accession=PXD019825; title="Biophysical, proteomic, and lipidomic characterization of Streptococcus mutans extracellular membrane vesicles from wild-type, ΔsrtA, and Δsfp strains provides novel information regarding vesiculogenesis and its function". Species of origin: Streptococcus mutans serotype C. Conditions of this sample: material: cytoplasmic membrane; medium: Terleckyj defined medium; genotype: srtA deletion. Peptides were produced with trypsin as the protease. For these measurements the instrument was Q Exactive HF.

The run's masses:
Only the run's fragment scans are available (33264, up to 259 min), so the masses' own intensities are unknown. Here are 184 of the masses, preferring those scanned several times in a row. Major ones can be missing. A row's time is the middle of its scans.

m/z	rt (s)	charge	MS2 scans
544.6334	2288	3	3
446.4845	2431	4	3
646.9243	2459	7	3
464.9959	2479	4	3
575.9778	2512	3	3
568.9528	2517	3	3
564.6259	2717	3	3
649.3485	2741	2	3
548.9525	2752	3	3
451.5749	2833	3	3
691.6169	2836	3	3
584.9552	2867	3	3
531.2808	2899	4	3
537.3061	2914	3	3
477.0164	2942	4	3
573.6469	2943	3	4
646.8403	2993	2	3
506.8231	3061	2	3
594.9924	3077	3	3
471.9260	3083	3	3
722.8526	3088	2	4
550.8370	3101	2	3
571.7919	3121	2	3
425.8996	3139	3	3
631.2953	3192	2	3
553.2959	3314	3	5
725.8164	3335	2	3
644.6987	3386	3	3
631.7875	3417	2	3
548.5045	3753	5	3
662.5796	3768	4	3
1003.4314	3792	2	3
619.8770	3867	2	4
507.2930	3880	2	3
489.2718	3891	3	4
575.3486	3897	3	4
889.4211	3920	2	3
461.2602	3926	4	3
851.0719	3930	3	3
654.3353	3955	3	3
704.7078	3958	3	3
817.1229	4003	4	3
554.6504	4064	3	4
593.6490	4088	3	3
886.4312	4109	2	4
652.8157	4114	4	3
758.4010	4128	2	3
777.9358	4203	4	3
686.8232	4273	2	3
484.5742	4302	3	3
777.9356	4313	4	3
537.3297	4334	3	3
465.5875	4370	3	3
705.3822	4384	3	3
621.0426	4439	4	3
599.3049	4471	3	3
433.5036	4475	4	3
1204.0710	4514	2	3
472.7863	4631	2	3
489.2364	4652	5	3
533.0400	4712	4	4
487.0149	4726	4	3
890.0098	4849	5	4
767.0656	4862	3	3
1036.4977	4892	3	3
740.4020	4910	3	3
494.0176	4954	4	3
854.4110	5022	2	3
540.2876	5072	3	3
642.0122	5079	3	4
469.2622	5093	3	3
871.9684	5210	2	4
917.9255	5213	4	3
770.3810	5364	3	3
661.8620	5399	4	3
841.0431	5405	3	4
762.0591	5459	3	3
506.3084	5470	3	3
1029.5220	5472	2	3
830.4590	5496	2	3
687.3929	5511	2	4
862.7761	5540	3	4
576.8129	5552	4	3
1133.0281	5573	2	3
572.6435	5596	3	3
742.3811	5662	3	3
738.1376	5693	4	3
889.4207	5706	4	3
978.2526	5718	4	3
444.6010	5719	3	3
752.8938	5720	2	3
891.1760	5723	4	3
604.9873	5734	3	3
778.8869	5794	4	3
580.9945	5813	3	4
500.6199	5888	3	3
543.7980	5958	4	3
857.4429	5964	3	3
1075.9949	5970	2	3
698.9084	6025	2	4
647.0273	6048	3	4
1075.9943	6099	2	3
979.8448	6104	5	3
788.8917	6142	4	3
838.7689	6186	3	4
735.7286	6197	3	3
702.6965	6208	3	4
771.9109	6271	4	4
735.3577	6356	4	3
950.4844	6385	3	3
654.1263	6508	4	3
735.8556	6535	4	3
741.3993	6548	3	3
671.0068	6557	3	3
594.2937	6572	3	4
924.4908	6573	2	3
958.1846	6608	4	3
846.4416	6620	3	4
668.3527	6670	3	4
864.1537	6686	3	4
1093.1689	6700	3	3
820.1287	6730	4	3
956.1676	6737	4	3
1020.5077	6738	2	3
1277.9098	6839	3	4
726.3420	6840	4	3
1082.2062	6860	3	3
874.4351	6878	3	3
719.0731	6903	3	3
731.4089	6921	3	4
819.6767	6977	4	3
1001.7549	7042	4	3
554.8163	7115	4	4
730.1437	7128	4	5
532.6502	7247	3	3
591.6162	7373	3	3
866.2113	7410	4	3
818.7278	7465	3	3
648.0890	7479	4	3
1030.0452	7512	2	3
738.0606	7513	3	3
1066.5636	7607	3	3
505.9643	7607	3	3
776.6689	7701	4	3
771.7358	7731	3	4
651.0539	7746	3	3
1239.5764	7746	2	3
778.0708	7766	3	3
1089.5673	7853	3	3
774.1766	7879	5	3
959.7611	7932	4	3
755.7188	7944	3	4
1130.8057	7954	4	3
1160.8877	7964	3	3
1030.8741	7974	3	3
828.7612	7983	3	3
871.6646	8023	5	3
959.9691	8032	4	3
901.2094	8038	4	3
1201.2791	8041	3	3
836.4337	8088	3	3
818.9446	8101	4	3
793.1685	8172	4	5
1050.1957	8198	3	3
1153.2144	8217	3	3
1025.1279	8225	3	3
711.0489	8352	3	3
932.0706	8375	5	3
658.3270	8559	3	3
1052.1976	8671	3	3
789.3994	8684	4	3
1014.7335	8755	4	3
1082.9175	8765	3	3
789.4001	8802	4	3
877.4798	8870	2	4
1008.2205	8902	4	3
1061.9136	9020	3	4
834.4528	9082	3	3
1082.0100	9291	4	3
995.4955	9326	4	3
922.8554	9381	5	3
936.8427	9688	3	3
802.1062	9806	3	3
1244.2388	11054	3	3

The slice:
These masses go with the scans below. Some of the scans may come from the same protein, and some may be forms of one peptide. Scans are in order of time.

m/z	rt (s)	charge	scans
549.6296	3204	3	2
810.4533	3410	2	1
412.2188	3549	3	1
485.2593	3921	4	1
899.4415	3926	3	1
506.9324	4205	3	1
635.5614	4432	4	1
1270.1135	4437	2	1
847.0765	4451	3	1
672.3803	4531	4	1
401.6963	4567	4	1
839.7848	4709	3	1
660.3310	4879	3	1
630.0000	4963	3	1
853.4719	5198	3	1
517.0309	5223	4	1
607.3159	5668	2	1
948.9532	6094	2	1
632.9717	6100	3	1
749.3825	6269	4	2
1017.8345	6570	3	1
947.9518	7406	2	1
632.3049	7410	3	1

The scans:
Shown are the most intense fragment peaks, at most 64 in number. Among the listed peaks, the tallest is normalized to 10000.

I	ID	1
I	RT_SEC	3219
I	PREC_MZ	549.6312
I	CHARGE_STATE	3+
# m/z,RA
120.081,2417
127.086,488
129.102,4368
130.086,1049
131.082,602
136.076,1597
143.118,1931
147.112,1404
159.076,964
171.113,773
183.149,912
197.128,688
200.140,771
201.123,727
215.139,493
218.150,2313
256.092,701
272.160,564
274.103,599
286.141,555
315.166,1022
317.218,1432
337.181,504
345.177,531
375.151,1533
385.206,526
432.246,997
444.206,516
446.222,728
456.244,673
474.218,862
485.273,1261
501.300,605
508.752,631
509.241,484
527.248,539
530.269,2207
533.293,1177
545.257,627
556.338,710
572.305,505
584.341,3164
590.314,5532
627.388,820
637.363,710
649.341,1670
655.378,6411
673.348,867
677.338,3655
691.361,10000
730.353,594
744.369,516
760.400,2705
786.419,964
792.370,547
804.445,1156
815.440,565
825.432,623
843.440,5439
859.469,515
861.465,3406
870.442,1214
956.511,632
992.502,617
Proposed peptides:
- KADIGVAMGITGTDVAK (99%)
Fragment assignments: 129.10 y1-18, 130.09 y1-17, 131.08 int TG-28, 143.12 int IG-28, 147.11 y1, 159.08 int TG, 171.11 int IG, 197.13 int IT-18, 200.14 b2, 201.12 y2-17, 215.14 int IT, 218.15 y2, 256.09 int GTD-18, 272.16 int GIT, 274.10 int GTD, 286.14 int DIG, 315.17 b3, 317.22 y3, 337.18 y7-18^2+, 375.15 int TGTD, 385.21 int DIGV, 432.25 y4, 485.27 b5, 533.29 y5, 572.31 y6-18, 584.34 b6, 590.31 y6, 637.36 b7-18, 655.38 b7, 673.35 y7-18, 691.36 y7, 786.42 b8, 804.45 y8, 815.44 a9, 825.43 b9-18, 843.44 b9, 861.47 y9, 992.50 y10

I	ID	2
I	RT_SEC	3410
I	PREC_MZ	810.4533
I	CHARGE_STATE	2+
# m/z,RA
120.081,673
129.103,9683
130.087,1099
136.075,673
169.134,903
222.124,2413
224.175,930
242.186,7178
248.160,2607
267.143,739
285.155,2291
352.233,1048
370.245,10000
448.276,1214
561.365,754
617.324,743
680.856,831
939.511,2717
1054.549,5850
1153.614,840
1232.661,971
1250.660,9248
Proposed peptides:
- LKQPVN(+0.98)GSSFISITK (98%)
Fragment assignments: 120.08 immonium F, 129.10 y1-18, 130.09 y1-17, 224.18 b2-18, 242.19 b2, 248.16 y2, 352.23 b3-18, 370.25 b3, 448.28 y4, 561.37 y5, 617.32 y12-17^2+, 680.86 y13-18^2+, 939.51 y9, 1054.55 y10, 1153.61 y11, 1232.66 y12-18, 1250.66 y12

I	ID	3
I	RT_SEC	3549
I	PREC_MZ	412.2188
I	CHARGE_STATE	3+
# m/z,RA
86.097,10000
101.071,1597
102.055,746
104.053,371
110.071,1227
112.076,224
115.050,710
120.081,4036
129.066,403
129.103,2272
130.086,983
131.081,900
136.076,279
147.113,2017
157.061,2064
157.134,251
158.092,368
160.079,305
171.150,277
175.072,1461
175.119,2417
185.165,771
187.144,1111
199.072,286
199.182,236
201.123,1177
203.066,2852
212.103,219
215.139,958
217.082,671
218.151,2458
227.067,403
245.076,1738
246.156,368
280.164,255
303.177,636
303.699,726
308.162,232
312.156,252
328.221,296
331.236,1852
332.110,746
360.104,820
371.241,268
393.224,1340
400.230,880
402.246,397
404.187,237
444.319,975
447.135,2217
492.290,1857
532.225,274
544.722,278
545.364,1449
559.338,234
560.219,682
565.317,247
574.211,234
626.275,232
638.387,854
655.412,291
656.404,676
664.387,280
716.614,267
Proposed peptides:
- QALSDEVVFAR (90%)
Fragment assignments: 86.10 immonium L/I, 101.07 a1, 102.06 immonium E, 120.08 immonium F, 158.09 y1-17, 175.12 y1, 246.16 y2, 308.16 y8^3+, 393.22 y3, 492.29 y4, 626.28 b6-18
Probable co-eluting peptide: SDEDIQTILAK (3+), giving 147.11 y1, 203.07 b2, 218.15 y2, 331.24 y3, 332.11 b3, 444.32 y4, 447.14 b4, 545.36 y5, 560.22 b5

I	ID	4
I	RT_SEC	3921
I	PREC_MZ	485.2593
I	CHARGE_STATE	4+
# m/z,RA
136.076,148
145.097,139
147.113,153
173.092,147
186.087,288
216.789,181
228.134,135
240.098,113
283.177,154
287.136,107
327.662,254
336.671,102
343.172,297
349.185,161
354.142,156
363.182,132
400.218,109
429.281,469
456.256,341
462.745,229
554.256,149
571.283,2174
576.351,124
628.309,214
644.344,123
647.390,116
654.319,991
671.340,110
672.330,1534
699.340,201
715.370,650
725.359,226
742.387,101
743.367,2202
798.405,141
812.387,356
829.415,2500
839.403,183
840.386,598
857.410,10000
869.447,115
Proposed peptides:
- QQDPKFEIGTFAFPGKK (90%)
Fragment assignments: 147.11 y1, 240.10 b2-17, 354.14 b3-18, 429.28 y4, 576.35 y5, 647.39 y6

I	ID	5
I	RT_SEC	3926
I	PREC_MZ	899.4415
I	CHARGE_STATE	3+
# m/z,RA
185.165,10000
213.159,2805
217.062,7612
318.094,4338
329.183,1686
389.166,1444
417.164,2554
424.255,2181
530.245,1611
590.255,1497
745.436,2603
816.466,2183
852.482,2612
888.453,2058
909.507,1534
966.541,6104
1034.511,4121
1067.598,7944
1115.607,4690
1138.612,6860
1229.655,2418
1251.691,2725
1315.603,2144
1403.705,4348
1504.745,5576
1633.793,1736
Proposed peptides:
- LVSDDVYEAAQ(+0.98)TSSNGLEASQVQKR (65%)
- LVSDDVYEAAQTSSN(+0.98)GLEASQVQKR (15%)
- LVSDDVYEAAQTSSNGLEASQVQKR picked at isotope +1 (5%)
Fragment assignments, taking the likeliest candidate: 185.17 a2, 213.16 b2, 318.09 int SDD, 389.17 int AQ(+0.98)TS, 417.16 int VSDD, 530.25 b5, 745.44 y6, 816.47 y7, 888.45 y17^2+, 1034.51 y19^2+, 1115.61 y10, 1229.66 y11, 1403.71 y13, 1504.75 y14, 1633.79 y15

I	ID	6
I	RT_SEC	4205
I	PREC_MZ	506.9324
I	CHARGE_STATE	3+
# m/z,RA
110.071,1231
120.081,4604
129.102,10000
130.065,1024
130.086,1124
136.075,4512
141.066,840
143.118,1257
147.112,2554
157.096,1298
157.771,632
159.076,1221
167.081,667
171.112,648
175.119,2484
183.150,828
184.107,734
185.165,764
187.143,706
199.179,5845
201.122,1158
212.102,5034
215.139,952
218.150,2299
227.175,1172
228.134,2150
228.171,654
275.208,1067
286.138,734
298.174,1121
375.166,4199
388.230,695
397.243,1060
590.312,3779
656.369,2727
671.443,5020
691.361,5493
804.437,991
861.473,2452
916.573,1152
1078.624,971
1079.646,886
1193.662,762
Against scan 1, the neutral mass is about 128.10 Da lighter. The peaks in common include scan 1's y1, y2, y6, y7, y8 and y9.
Proposed peptides:
- ADIGVAMGITGTDVAK (90%)
Fragment assignments: 129.10 y1-18, 130.09 y1-17, 147.11 y1, 159.08 a2, 201.12 y2-17, 218.15 y2, 228.13 int GVA, 286.14 int DIG, 590.31 y6, 691.36 y7, 804.44 y8, 861.47 y9

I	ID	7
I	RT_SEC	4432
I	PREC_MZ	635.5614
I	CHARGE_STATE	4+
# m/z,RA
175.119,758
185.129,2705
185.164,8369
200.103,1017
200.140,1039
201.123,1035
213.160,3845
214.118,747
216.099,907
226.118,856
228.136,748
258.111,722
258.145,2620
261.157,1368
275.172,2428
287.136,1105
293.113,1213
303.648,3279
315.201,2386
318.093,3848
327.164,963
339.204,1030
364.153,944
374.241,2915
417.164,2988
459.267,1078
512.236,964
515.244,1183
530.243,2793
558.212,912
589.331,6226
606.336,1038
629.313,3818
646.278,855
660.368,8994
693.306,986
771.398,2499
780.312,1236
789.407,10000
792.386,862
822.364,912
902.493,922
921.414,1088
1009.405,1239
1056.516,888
Proposed peptides:
- LVSDDVYEAAQTSSNGLEASQVQK (90%)
Fragment assignments: 185.16 a2, 200.10 int AQ, 200.14 int QV-28, 213.16 b2, 216.10 int SQ, 228.14 int QV, 258.15 y2-17, 275.17 y2, 287.14 int ASQ, 293.11 int YE, 318.09 int SDD, 364.15 int YEA, 374.24 y3, 417.16 int VSDD, 512.24 b5-18, 530.24 b5, 589.33 y5, 629.31 b6, 660.37 y6, 771.40 y7-18, 789.41 y7, 792.39 b7, 902.49 y8, 921.41 b8

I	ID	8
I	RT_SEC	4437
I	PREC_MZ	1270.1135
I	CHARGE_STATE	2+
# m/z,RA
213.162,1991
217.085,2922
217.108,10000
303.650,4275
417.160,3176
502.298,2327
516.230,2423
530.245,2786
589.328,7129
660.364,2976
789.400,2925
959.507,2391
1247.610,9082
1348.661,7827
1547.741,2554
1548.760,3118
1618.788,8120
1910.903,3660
The same neutral mass as scan 7, at another charge and at about the same time. Shared peaks include scan 7's b2, b5, y5, y6 and y7.
Proposed peptides:
- LVSDDVYEAAQTSSNGLEASQVQK (99%)
Fragment assignments: 213.16 b2, 417.16 int VSDD, 502.30 y4, 530.25 b5, 589.33 y5, 660.36 y6, 789.40 y7, 959.51 y9, 1247.61 y12, 1348.66 y13, 1547.74 y15, 1618.79 y16, 1910.90 y18

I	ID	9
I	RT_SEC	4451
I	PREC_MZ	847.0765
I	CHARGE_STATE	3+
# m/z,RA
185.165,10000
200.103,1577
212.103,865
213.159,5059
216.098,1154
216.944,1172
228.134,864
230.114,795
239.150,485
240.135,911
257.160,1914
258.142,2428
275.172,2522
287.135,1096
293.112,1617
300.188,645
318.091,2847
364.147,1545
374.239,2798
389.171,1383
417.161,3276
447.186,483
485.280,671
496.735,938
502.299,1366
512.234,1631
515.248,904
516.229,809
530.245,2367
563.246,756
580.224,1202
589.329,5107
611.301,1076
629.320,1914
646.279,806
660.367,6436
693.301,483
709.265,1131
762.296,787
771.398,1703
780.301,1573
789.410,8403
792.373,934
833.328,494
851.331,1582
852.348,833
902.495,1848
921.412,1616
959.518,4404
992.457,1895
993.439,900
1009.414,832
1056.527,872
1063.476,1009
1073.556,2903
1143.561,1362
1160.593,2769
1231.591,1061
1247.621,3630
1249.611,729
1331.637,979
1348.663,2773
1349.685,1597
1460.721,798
Same neutral mass as scan 8, at another charge and at about the same time. The peaks in common include scan 8's b5, y4, y5, y6, y7, y9, y12 and y13.
Proposed peptides:
- LVSDDVYEAAQTSSNGLEASQVQK (99%)
Fragment assignments: 185.17 a2, 200.10 int AQ, 212.10 int QT-18, 213.16 b2, 216.10 int SQ, 228.13 int QV, 230.11 int QT, 257.16 y2-18, 258.14 y2-17, 275.17 y2, 287.14 int ASQ, 293.11 int YE, 300.19 b3, 318.09 int SDD, 364.15 int YEA, 374.24 y3, 417.16 int VSDD, 502.30 y4, 512.23 b5-18, 530.25 b5, 589.33 y5, 611.30 b6-18, 629.32 b6, 660.37 y6, 771.40 y7-18, 789.41 y7, 792.37 b7, 902.50 y8, 921.41 b8, 959.52 y9, 992.46 b9, 1056.53 y10-17, 1073.56 y10, 1143.56 y11-17, 1160.59 y11, 1247.62 y12, 1331.64 y13-17, 1348.66 y13

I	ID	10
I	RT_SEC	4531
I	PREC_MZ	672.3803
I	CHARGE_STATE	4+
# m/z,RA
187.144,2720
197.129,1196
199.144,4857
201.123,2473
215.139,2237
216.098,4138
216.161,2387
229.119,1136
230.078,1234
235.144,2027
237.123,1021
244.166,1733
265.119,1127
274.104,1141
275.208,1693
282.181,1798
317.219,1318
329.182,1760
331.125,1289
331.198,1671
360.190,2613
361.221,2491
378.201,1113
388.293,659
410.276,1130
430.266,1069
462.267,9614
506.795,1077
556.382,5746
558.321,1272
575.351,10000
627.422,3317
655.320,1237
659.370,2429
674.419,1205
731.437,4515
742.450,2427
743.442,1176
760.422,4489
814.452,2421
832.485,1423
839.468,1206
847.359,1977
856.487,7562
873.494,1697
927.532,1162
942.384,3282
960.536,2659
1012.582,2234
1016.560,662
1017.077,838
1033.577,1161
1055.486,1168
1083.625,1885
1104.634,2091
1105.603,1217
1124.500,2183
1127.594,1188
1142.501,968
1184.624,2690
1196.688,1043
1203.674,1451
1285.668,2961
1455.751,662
Proposed peptides:
- VVTNLQALGHVVAVTGDGVNDAPALKK (99%)
Fragment assignments: 199.14 b2, 230.08 int GDG, 274.10 int TGD, 275.21 y2, 282.18 b3-18, 329.18 int TNL, 331.13 int TGDG, 388.29 y3, 410.28 int PALK, 506.80 y10^2+, 556.38 y5, 558.32 b11-17^2+, 627.42 y6, 742.45 y7, 839.47 y8-17, 856.49 y8, 1012.58 y10, 1016.56 y21^2+, 1033.58 b10, 1105.60 b23-18^2+, 1127.59 y11, 1184.62 y12, 1285.67 y13
Probable co-eluting peptide: ITYVEGDKSHM(+15.99)DWDYTGVLTSVR (4+), giving 215.14 b2, 361.22 y3, 378.20 b3, 462.27 y4, 575.35 y5, 674.42 y6, 731.44 y7, 832.49 y8

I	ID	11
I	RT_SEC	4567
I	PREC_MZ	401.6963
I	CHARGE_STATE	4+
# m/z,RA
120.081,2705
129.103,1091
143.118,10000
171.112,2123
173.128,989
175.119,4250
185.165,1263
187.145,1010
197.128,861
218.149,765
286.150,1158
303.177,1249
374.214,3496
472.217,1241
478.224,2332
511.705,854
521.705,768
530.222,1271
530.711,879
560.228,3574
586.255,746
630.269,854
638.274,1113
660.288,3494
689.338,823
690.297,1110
Proposed peptides:
- AGIDLTENETWAQR (60%)
Fragment assignments: 175.12 y1, 286.15 y2-17, 303.18 y2, 374.21 y3

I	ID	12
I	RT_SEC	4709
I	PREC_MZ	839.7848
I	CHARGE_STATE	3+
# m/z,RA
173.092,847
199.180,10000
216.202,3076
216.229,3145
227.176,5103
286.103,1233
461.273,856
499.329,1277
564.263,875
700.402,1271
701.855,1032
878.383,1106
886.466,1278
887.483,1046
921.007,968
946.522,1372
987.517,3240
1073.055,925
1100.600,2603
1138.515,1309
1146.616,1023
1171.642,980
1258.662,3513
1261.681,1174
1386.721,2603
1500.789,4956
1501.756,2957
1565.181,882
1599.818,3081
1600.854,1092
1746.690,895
Proposed peptides:
- IIFSTDLQVNQSALTGESNPVRK (99%)
Fragment assignments: 199.18 a2, 227.18 b2, 461.27 b4, 499.33 y4, 700.40 y6, 886.47 y8, 921.01 y17^2+, 987.52 y9, 1100.60 y10, 1171.64 y11, 1258.66 y12, 1386.72 y13, 1500.79 y14, 1599.82 y15

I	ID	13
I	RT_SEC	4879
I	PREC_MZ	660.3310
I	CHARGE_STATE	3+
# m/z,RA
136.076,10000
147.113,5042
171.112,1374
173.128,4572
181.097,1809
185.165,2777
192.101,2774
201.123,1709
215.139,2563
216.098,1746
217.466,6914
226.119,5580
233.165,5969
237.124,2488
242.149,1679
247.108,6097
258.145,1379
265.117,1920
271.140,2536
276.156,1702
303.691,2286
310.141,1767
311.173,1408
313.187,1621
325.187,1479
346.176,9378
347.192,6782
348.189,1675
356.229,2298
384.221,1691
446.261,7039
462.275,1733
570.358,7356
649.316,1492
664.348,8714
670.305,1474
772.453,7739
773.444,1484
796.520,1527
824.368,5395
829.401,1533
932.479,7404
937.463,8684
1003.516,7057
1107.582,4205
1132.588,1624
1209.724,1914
Proposed peptides:
- YTVLGDPTEAC(+57.02)LNVVAEK (99%)
Fragment assignments: 136.08 immonium Y, 147.11 y1, 171.11 int LG, 173.13 int TV-28, 201.12 int TV, 237.12 a2, 247.11 b2-18, 258.15 y2-18, 265.12 b2, 276.16 y2, 313.19 int NVV, 346.18 b3-18, 347.19 y3, 446.26 y4, 649.32 b6, 772.45 y7, 829.40 b8-18, 932.48 y8, 1003.52 y9
Probable co-eluting peptide: AAAGIIC(+57.02)PWFSK (2+), giving 271.14 b4, 384.22 b5, 664.35 y5, 824.37 y6, 937.46 y7

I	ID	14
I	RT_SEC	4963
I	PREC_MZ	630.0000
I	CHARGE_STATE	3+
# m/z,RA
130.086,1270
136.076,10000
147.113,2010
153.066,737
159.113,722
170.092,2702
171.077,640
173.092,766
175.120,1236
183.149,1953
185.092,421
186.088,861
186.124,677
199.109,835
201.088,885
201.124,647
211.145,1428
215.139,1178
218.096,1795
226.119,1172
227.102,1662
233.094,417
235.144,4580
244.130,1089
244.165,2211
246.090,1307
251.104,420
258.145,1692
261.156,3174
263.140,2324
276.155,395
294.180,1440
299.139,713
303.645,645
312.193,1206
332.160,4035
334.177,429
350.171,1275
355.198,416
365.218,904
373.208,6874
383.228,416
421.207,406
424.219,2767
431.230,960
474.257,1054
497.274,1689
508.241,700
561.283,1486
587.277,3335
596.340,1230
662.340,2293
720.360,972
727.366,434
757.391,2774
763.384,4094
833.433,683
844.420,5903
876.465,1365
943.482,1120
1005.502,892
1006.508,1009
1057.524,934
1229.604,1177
Proposed peptides:
- VYSVPLTANVSGIYYNK (99%)
Fragment assignments: 130.09 y1-17, 136.08 immonium Y, 147.11 y1, 173.09 int TA, 183.15 int PL-28, 186.09 int AN, 211.15 int PL, 215.14 int LT, 233.09 int YS-18, 235.14 a2, 244.13 y2-17, 251.10 int YS, 258.15 int SGI, 261.16 y2, 263.14 b2, 294.18 int PLT-18, 312.19 int PLT, 332.16 b3-18, 334.18 int GIY, 350.17 b3, 383.23 int PLTA, 421.21 int SGIY, 424.22 y3, 431.23 b4-18, 497.27 int PLTAN, 587.28 y4, 596.34 int PLTANV, 757.39 y6, 844.42 y7, 943.48 y8, 1057.52 y9, 1229.60 y11
Probable co-eluting peptide: NMTSLDFAEITTSTPEK (3+), giving 246.09 b2, 276.16 y2, 373.21 y3, 474.26 y4, 561.28 y5, 662.34 y6, 763.38 y7, 876.47 y8

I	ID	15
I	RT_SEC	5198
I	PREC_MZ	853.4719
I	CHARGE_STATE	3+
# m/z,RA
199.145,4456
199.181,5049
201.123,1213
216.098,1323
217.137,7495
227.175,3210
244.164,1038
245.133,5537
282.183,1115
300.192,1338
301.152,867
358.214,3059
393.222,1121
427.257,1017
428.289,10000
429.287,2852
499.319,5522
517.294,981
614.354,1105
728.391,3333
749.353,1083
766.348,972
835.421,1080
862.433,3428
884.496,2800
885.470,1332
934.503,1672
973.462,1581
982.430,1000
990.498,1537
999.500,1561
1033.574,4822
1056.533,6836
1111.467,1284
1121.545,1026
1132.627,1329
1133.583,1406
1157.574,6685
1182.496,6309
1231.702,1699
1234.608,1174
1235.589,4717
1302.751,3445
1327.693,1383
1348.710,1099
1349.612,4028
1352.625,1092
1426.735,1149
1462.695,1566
Against scan 10, this peptide measures about 128.10 Da lighter. Shared peaks include that scan's b2 and b10. Moved by the same mass: scan 10's y5 to 428.29 (y4 here), y6 to 499.32 (y5 here), y7 to 614.35 (y6 here), y8 to 728.39 (y7 here), y10 to 884.50 (y9 here).
Proposed peptides:
- VVTNLQALGHVVAVTGDGVNDAPALK (99%)
Fragment assignments: 199.15 b2, 201.12 int VT, 216.10 int TN, 282.18 b3-18, 300.19 b3, 393.22 int GHVV, 428.29 y4, 499.32 y5, 517.29 b10^2+, 614.35 y6, 728.39 y7, 884.50 y9, 999.50 y10, 1033.57 b10, 1056.53 y11, 1132.63 b11, 1157.57 y12, 1231.70 b12, 1302.75 b13, 1327.69 y14, 1426.74 y15
Probable co-eluting peptide: LIEAVAETDEDLMMK (2+), giving 227.18 b2, 427.26 b4, 766.35 y6, 1111.47 y9, 1182.50 y10

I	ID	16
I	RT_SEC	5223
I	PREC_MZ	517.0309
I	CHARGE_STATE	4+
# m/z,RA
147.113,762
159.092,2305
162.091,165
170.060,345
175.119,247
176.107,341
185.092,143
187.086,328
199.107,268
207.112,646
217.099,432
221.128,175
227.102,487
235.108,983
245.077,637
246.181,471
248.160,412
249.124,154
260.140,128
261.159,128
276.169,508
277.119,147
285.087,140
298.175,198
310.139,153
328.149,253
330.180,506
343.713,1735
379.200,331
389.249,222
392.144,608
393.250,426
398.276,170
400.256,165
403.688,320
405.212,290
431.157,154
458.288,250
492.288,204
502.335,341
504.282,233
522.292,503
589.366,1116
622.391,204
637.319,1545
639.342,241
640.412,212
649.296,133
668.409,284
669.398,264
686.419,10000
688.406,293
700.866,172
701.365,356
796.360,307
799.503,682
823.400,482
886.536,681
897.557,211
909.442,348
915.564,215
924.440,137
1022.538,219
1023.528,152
Proposed peptides:
- FKELGLKVPETWDEFVK (99%)
Fragment assignments: 147.11 y1, 159.09 immonium W, 246.18 y2, 276.17 b2, 310.14 int PET-18, 328.15 int PET, 392.14 int DEF, 393.25 y3, 398.28 int GLKV, 403.69 y6-17^2+, 405.21 b3, 431.16 int WDE, 458.29 b8^2+, 504.28 y4-18, 522.29 y4, 637.32 y5, 688.41 b6, 823.40 y6, 897.56 b8-18, 915.56 b8, 924.44 y7
Probable co-eluting peptide: FSIPSLLTR (2+), giving 175.12 y1, 235.11 b2, 389.25 y3, 502.34 y4, 589.37 y5, 686.42 y6, 799.50 y7, 886.54 y8

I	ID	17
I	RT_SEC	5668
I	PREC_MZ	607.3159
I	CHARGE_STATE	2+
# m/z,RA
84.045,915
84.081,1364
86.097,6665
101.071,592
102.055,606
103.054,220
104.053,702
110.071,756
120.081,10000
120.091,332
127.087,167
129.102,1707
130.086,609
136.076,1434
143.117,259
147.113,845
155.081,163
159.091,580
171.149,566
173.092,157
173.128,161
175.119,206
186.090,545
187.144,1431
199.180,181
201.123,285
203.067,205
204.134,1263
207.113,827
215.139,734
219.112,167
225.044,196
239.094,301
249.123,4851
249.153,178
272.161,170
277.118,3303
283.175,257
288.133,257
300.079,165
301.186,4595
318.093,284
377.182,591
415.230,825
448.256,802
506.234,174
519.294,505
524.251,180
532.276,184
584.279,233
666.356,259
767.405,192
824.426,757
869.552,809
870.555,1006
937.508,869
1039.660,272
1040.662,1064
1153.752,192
Proposed peptides:
- FEIGTFAFPGK (99%)
Fragment assignments: 84.05 immonium E-18, 84.08 immonium K-17, 86.10 immonium L/I, 102.06 immonium E, 120.08 immonium F, 127.09 int PG-28, 129.10 y1-18, 130.09 y1-17, 147.11 y1, 155.08 int PG, 204.13 y2, 219.11 int FA, 249.12 a2, 272.16 int IGT, 277.12 b2, 283.18 y3-18, 301.19 y3, 377.18 int GTFA, 448.26 y4, 519.29 y5, 666.36 y6, 767.41 y7, 824.43 y8, 937.51 y9

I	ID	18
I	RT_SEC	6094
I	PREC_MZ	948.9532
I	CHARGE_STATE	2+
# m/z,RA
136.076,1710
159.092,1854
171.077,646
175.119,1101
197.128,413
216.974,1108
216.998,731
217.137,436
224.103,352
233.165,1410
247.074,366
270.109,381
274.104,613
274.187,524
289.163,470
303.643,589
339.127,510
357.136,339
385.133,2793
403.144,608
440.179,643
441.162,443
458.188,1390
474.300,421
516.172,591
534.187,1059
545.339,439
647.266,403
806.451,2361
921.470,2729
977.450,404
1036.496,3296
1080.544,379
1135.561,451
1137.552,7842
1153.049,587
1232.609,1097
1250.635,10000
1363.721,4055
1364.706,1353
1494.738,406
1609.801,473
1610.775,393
Proposed peptides:
- ESADMILTDDNFASIVR (99%)
Fragment assignments: 175.12 y1, 247.07 int DM, 270.11 b3-18, 274.10 int SAD, 274.19 y2, 385.13 b4-18, 403.14 b4, 474.30 y4, 516.17 b5-18, 534.19 b5, 545.34 y5, 647.27 b6, 806.45 y7, 921.47 y8, 1036.50 y9, 1137.55 y10, 1232.61 y11-18, 1250.64 y11, 1363.72 y12, 1494.74 y13, 1609.80 y14

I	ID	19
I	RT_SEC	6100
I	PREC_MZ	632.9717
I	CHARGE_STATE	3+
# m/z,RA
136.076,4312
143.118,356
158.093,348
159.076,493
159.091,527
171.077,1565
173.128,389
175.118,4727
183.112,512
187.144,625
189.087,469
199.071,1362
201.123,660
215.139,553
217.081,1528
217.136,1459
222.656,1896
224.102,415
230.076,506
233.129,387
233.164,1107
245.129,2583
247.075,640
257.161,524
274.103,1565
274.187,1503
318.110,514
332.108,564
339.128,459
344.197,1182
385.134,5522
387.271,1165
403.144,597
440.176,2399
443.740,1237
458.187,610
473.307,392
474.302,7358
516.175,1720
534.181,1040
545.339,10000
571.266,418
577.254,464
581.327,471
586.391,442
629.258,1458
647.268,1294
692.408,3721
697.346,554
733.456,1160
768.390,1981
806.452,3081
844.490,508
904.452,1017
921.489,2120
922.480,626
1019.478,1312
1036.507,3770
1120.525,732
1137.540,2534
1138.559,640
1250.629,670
The same neutral mass as scan 18, at another charge and at about the same time. The peaks in common include scan 18's y2, y4, y5, y7, y8, y9, y10 and y11.
Proposed peptides:
- ESADMILTDDNFASIVR (99%)
Fragment assignments: 158.09 y1-17, 159.08 int SA, 173.13 int SI-28, 175.12 y1, 183.11 int SI-18, 187.14 int LT-28, 189.09 a2, 199.07 b2-18, 201.12 int SI, 215.14 int LT, 217.08 b2, 217.14 int MI-28, 230.08 int DN, 245.13 int MI, 247.08 int DM, 257.16 y2-17, 274.10 int SAD, 274.19 y2, 318.11 int ADM, 332.11 int TDD, 385.13 b4-18, 387.27 y3, 403.14 b4, 474.30 y4, 516.18 b5-18, 534.18 b5, 545.34 y5, 629.26 b6-18, 647.27 b6, 692.41 y6, 806.45 y7, 904.45 y8-17, 921.49 y8, 1019.48 y9-17, 1036.51 y9, 1120.53 y10-17, 1137.54 y10, 1250.63 y11

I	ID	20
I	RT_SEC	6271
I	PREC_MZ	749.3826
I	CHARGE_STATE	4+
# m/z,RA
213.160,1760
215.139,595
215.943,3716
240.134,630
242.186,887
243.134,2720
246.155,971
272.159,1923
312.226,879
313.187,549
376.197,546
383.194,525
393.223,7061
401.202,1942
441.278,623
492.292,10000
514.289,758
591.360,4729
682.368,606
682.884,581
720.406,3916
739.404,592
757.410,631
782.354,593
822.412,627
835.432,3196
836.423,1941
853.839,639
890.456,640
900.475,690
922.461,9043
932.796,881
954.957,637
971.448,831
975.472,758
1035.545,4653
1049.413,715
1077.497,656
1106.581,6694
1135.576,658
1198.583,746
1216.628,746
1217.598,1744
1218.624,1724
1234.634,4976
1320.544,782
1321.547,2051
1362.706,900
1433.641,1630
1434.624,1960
Proposed peptides:
- VVTGLELKDMSDDDLKQALSDEVVFAR picked at isotope +1 (85%)
Fragment assignments: 215.14 int LE-28, 242.19 int LK, 243.13 int LE, 246.16 y2, 272.16 int TGL, 313.19 int QAL, 376.20 y3-17, 393.22 y3, 401.20 int TGLE, 441.28 int LKQA, 492.29 y4, 591.36 y5, 720.41 y6, 835.43 y7, 922.46 y8, 1035.55 y9, 1077.50 y19^2+, 1106.58 y10, 1216.63 y11-18, 1234.63 y11

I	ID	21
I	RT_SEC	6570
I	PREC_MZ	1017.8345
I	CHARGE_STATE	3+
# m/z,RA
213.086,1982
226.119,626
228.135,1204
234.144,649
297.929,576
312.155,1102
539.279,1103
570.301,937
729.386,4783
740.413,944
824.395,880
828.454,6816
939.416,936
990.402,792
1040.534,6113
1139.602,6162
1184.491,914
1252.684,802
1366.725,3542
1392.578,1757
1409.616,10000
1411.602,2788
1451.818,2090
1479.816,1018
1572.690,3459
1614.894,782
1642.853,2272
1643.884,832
Proposed peptides:
- TRVLSGDVPDVINIYPQNMDFQEWSK (90%)
Fragment assignments: 213.09 int PD, 226.12 int PQ, 228.14 int IN, 234.14 y2, 312.16 int DVP, 539.28 int PDVIN, 570.30 b11^2+, 729.39 b7, 740.41 b14^2+, 824.40 y6, 828.45 b8, 939.42 y7, 1040.53 b10, 1139.60 b11, 1184.49 y9, 1252.68 b12, 1366.73 b13, 1392.58 y11-17, 1409.62 y11, 1451.82 a14, 1479.82 b14, 1572.69 y12, 1642.85 b15

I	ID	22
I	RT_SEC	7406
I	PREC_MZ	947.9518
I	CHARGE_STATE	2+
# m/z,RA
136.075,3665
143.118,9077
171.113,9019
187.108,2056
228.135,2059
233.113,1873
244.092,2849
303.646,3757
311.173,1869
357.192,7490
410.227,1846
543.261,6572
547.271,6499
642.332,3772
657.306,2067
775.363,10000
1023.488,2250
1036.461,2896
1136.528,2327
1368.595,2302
Proposed peptides:
- GLADGLNAFFNPMKADVD (90%)
Fragment assignments: 143.12 a2, 171.11 b2, 228.14 int LN, 233.11 y2, 244.09 int ADG, 357.19 int PMK, 543.26 int PMKAD, 547.27 y5, 775.36 y7, 1036.46 y9

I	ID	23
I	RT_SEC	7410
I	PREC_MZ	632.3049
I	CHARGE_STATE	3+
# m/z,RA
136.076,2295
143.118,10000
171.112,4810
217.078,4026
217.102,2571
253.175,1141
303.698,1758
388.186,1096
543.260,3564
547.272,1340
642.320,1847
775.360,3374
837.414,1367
The same neutral mass as scan 22, at another charge and at about the same time. Recurring here: scan 22's b2, y5 and y7.
Proposed peptides:
- GLADGLNAFFNPMKADVD (60%)
Fragment assignments: 143.12 a2, 171.11 b2, 388.19 y7^2+, 543.26 int PMKAD, 547.27 y5, 775.36 y7

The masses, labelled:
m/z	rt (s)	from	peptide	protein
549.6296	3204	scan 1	KADIGVAMGITGTDVAK	Cation-transporting P-type ATPase (A0AAX1K2Q8)
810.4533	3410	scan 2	LKQPVN(+0.98)GSSFISITK	Cation-transporting P-type ATPase (A0AAX1K2Q8)
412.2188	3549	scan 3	QALSDEVVFAR	Cation-transporting P-type ATPase (A0AAX1K2Q8)
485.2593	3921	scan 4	QQDPKFEIGTFAFPGKK	msmE
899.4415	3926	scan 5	LVSDDVYEAAQ(+0.98)TSSNGLEASQVQKR (modification uncertain)	Cation-transporting P-type ATPase (A0AAX1K2Q8)
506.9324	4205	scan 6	ADIGVAMGITGTDVAK	Cation-transporting P-type ATPase (A0AAX1K2Q8)
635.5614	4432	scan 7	LVSDDVYEAAQTSSNGLEASQVQK	Cation-transporting P-type ATPase (A0AAX1K2Q8)
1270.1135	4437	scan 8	LVSDDVYEAAQTSSNGLEASQVQK	Cation-transporting P-type ATPase (A0AAX1K2Q8)
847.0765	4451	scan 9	LVSDDVYEAAQTSSNGLEASQVQK	Cation-transporting P-type ATPase (A0AAX1K2Q8)
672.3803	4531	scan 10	VVTNLQALGHVVAVTGDGVNDAPALKK	Cation-transporting P-type ATPase (A0AAX1K2Q8)
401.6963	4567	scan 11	AGIDLTENETWAQR (uncertain)	Cation-transporting P-type ATPase (A0AAX1K2Q8), if the peptide is right
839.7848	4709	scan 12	IIFSTDLQVNQSALTGESNPVRK	Cation-transporting P-type ATPase (A0AAX1K2Q8)
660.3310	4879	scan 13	YTVLGDPTEAC(+57.02)LNVVAEK	Cation-transporting P-type ATPase (A0AAX1K2Q8)
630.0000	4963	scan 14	VYSVPLTANVSGIYYNK	msmE
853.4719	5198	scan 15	VVTNLQALGHVVAVTGDGVNDAPALK	Cation-transporting P-type ATPase (A0AAX1K2Q8)
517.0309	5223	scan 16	FKELGLKVPETWDEFVK	msmE
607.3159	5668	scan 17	FEIGTFAFPGK	msmE
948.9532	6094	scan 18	ESADMILTDDNFASIVR	Cation-transporting P-type ATPase (A0AAX1K2Q8)
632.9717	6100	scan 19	ESADMILTDDNFASIVR	Cation-transporting P-type ATPase (A0AAX1K2Q8)
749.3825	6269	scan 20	VVTGLELKDMSDDDLKQALSDEVVFAR picked at isotope +1	Cation-transporting P-type ATPase (A0AAX1K2Q8)
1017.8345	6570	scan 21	TRVLSGDVPDVINIYPQNMDFQEWSK	msmE
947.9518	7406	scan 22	GLADGLNAFFNPMKADVD	msmE
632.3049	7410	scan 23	GLADGLNAFFNPMKADVD (uncertain)	msmE, if the peptide is right

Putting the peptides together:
- Scans 1, 2, 3, 5, 6, 7, 8, 9, 10, 12, 13, 15, 18, 19 and 20: 12 peptides of Cation-transporting P-type ATPase (IGS65_000915, A0AAX1K2Q8). These scans cover residues 15-39, 160-182, 410-427, 460-474, 606-632 and 641-700 of its 930 residues. Scan 11 may belong here too.
- Scans 4, 14, 16, 17, 21 and 22: 6 peptides of Multiple sugar-binding protein (msmE, Q00749). These scans cover residues 81-106, 136-152, 155-171, 283-299 and 403-420 of its 420 residues. Scan 23 may belong here too.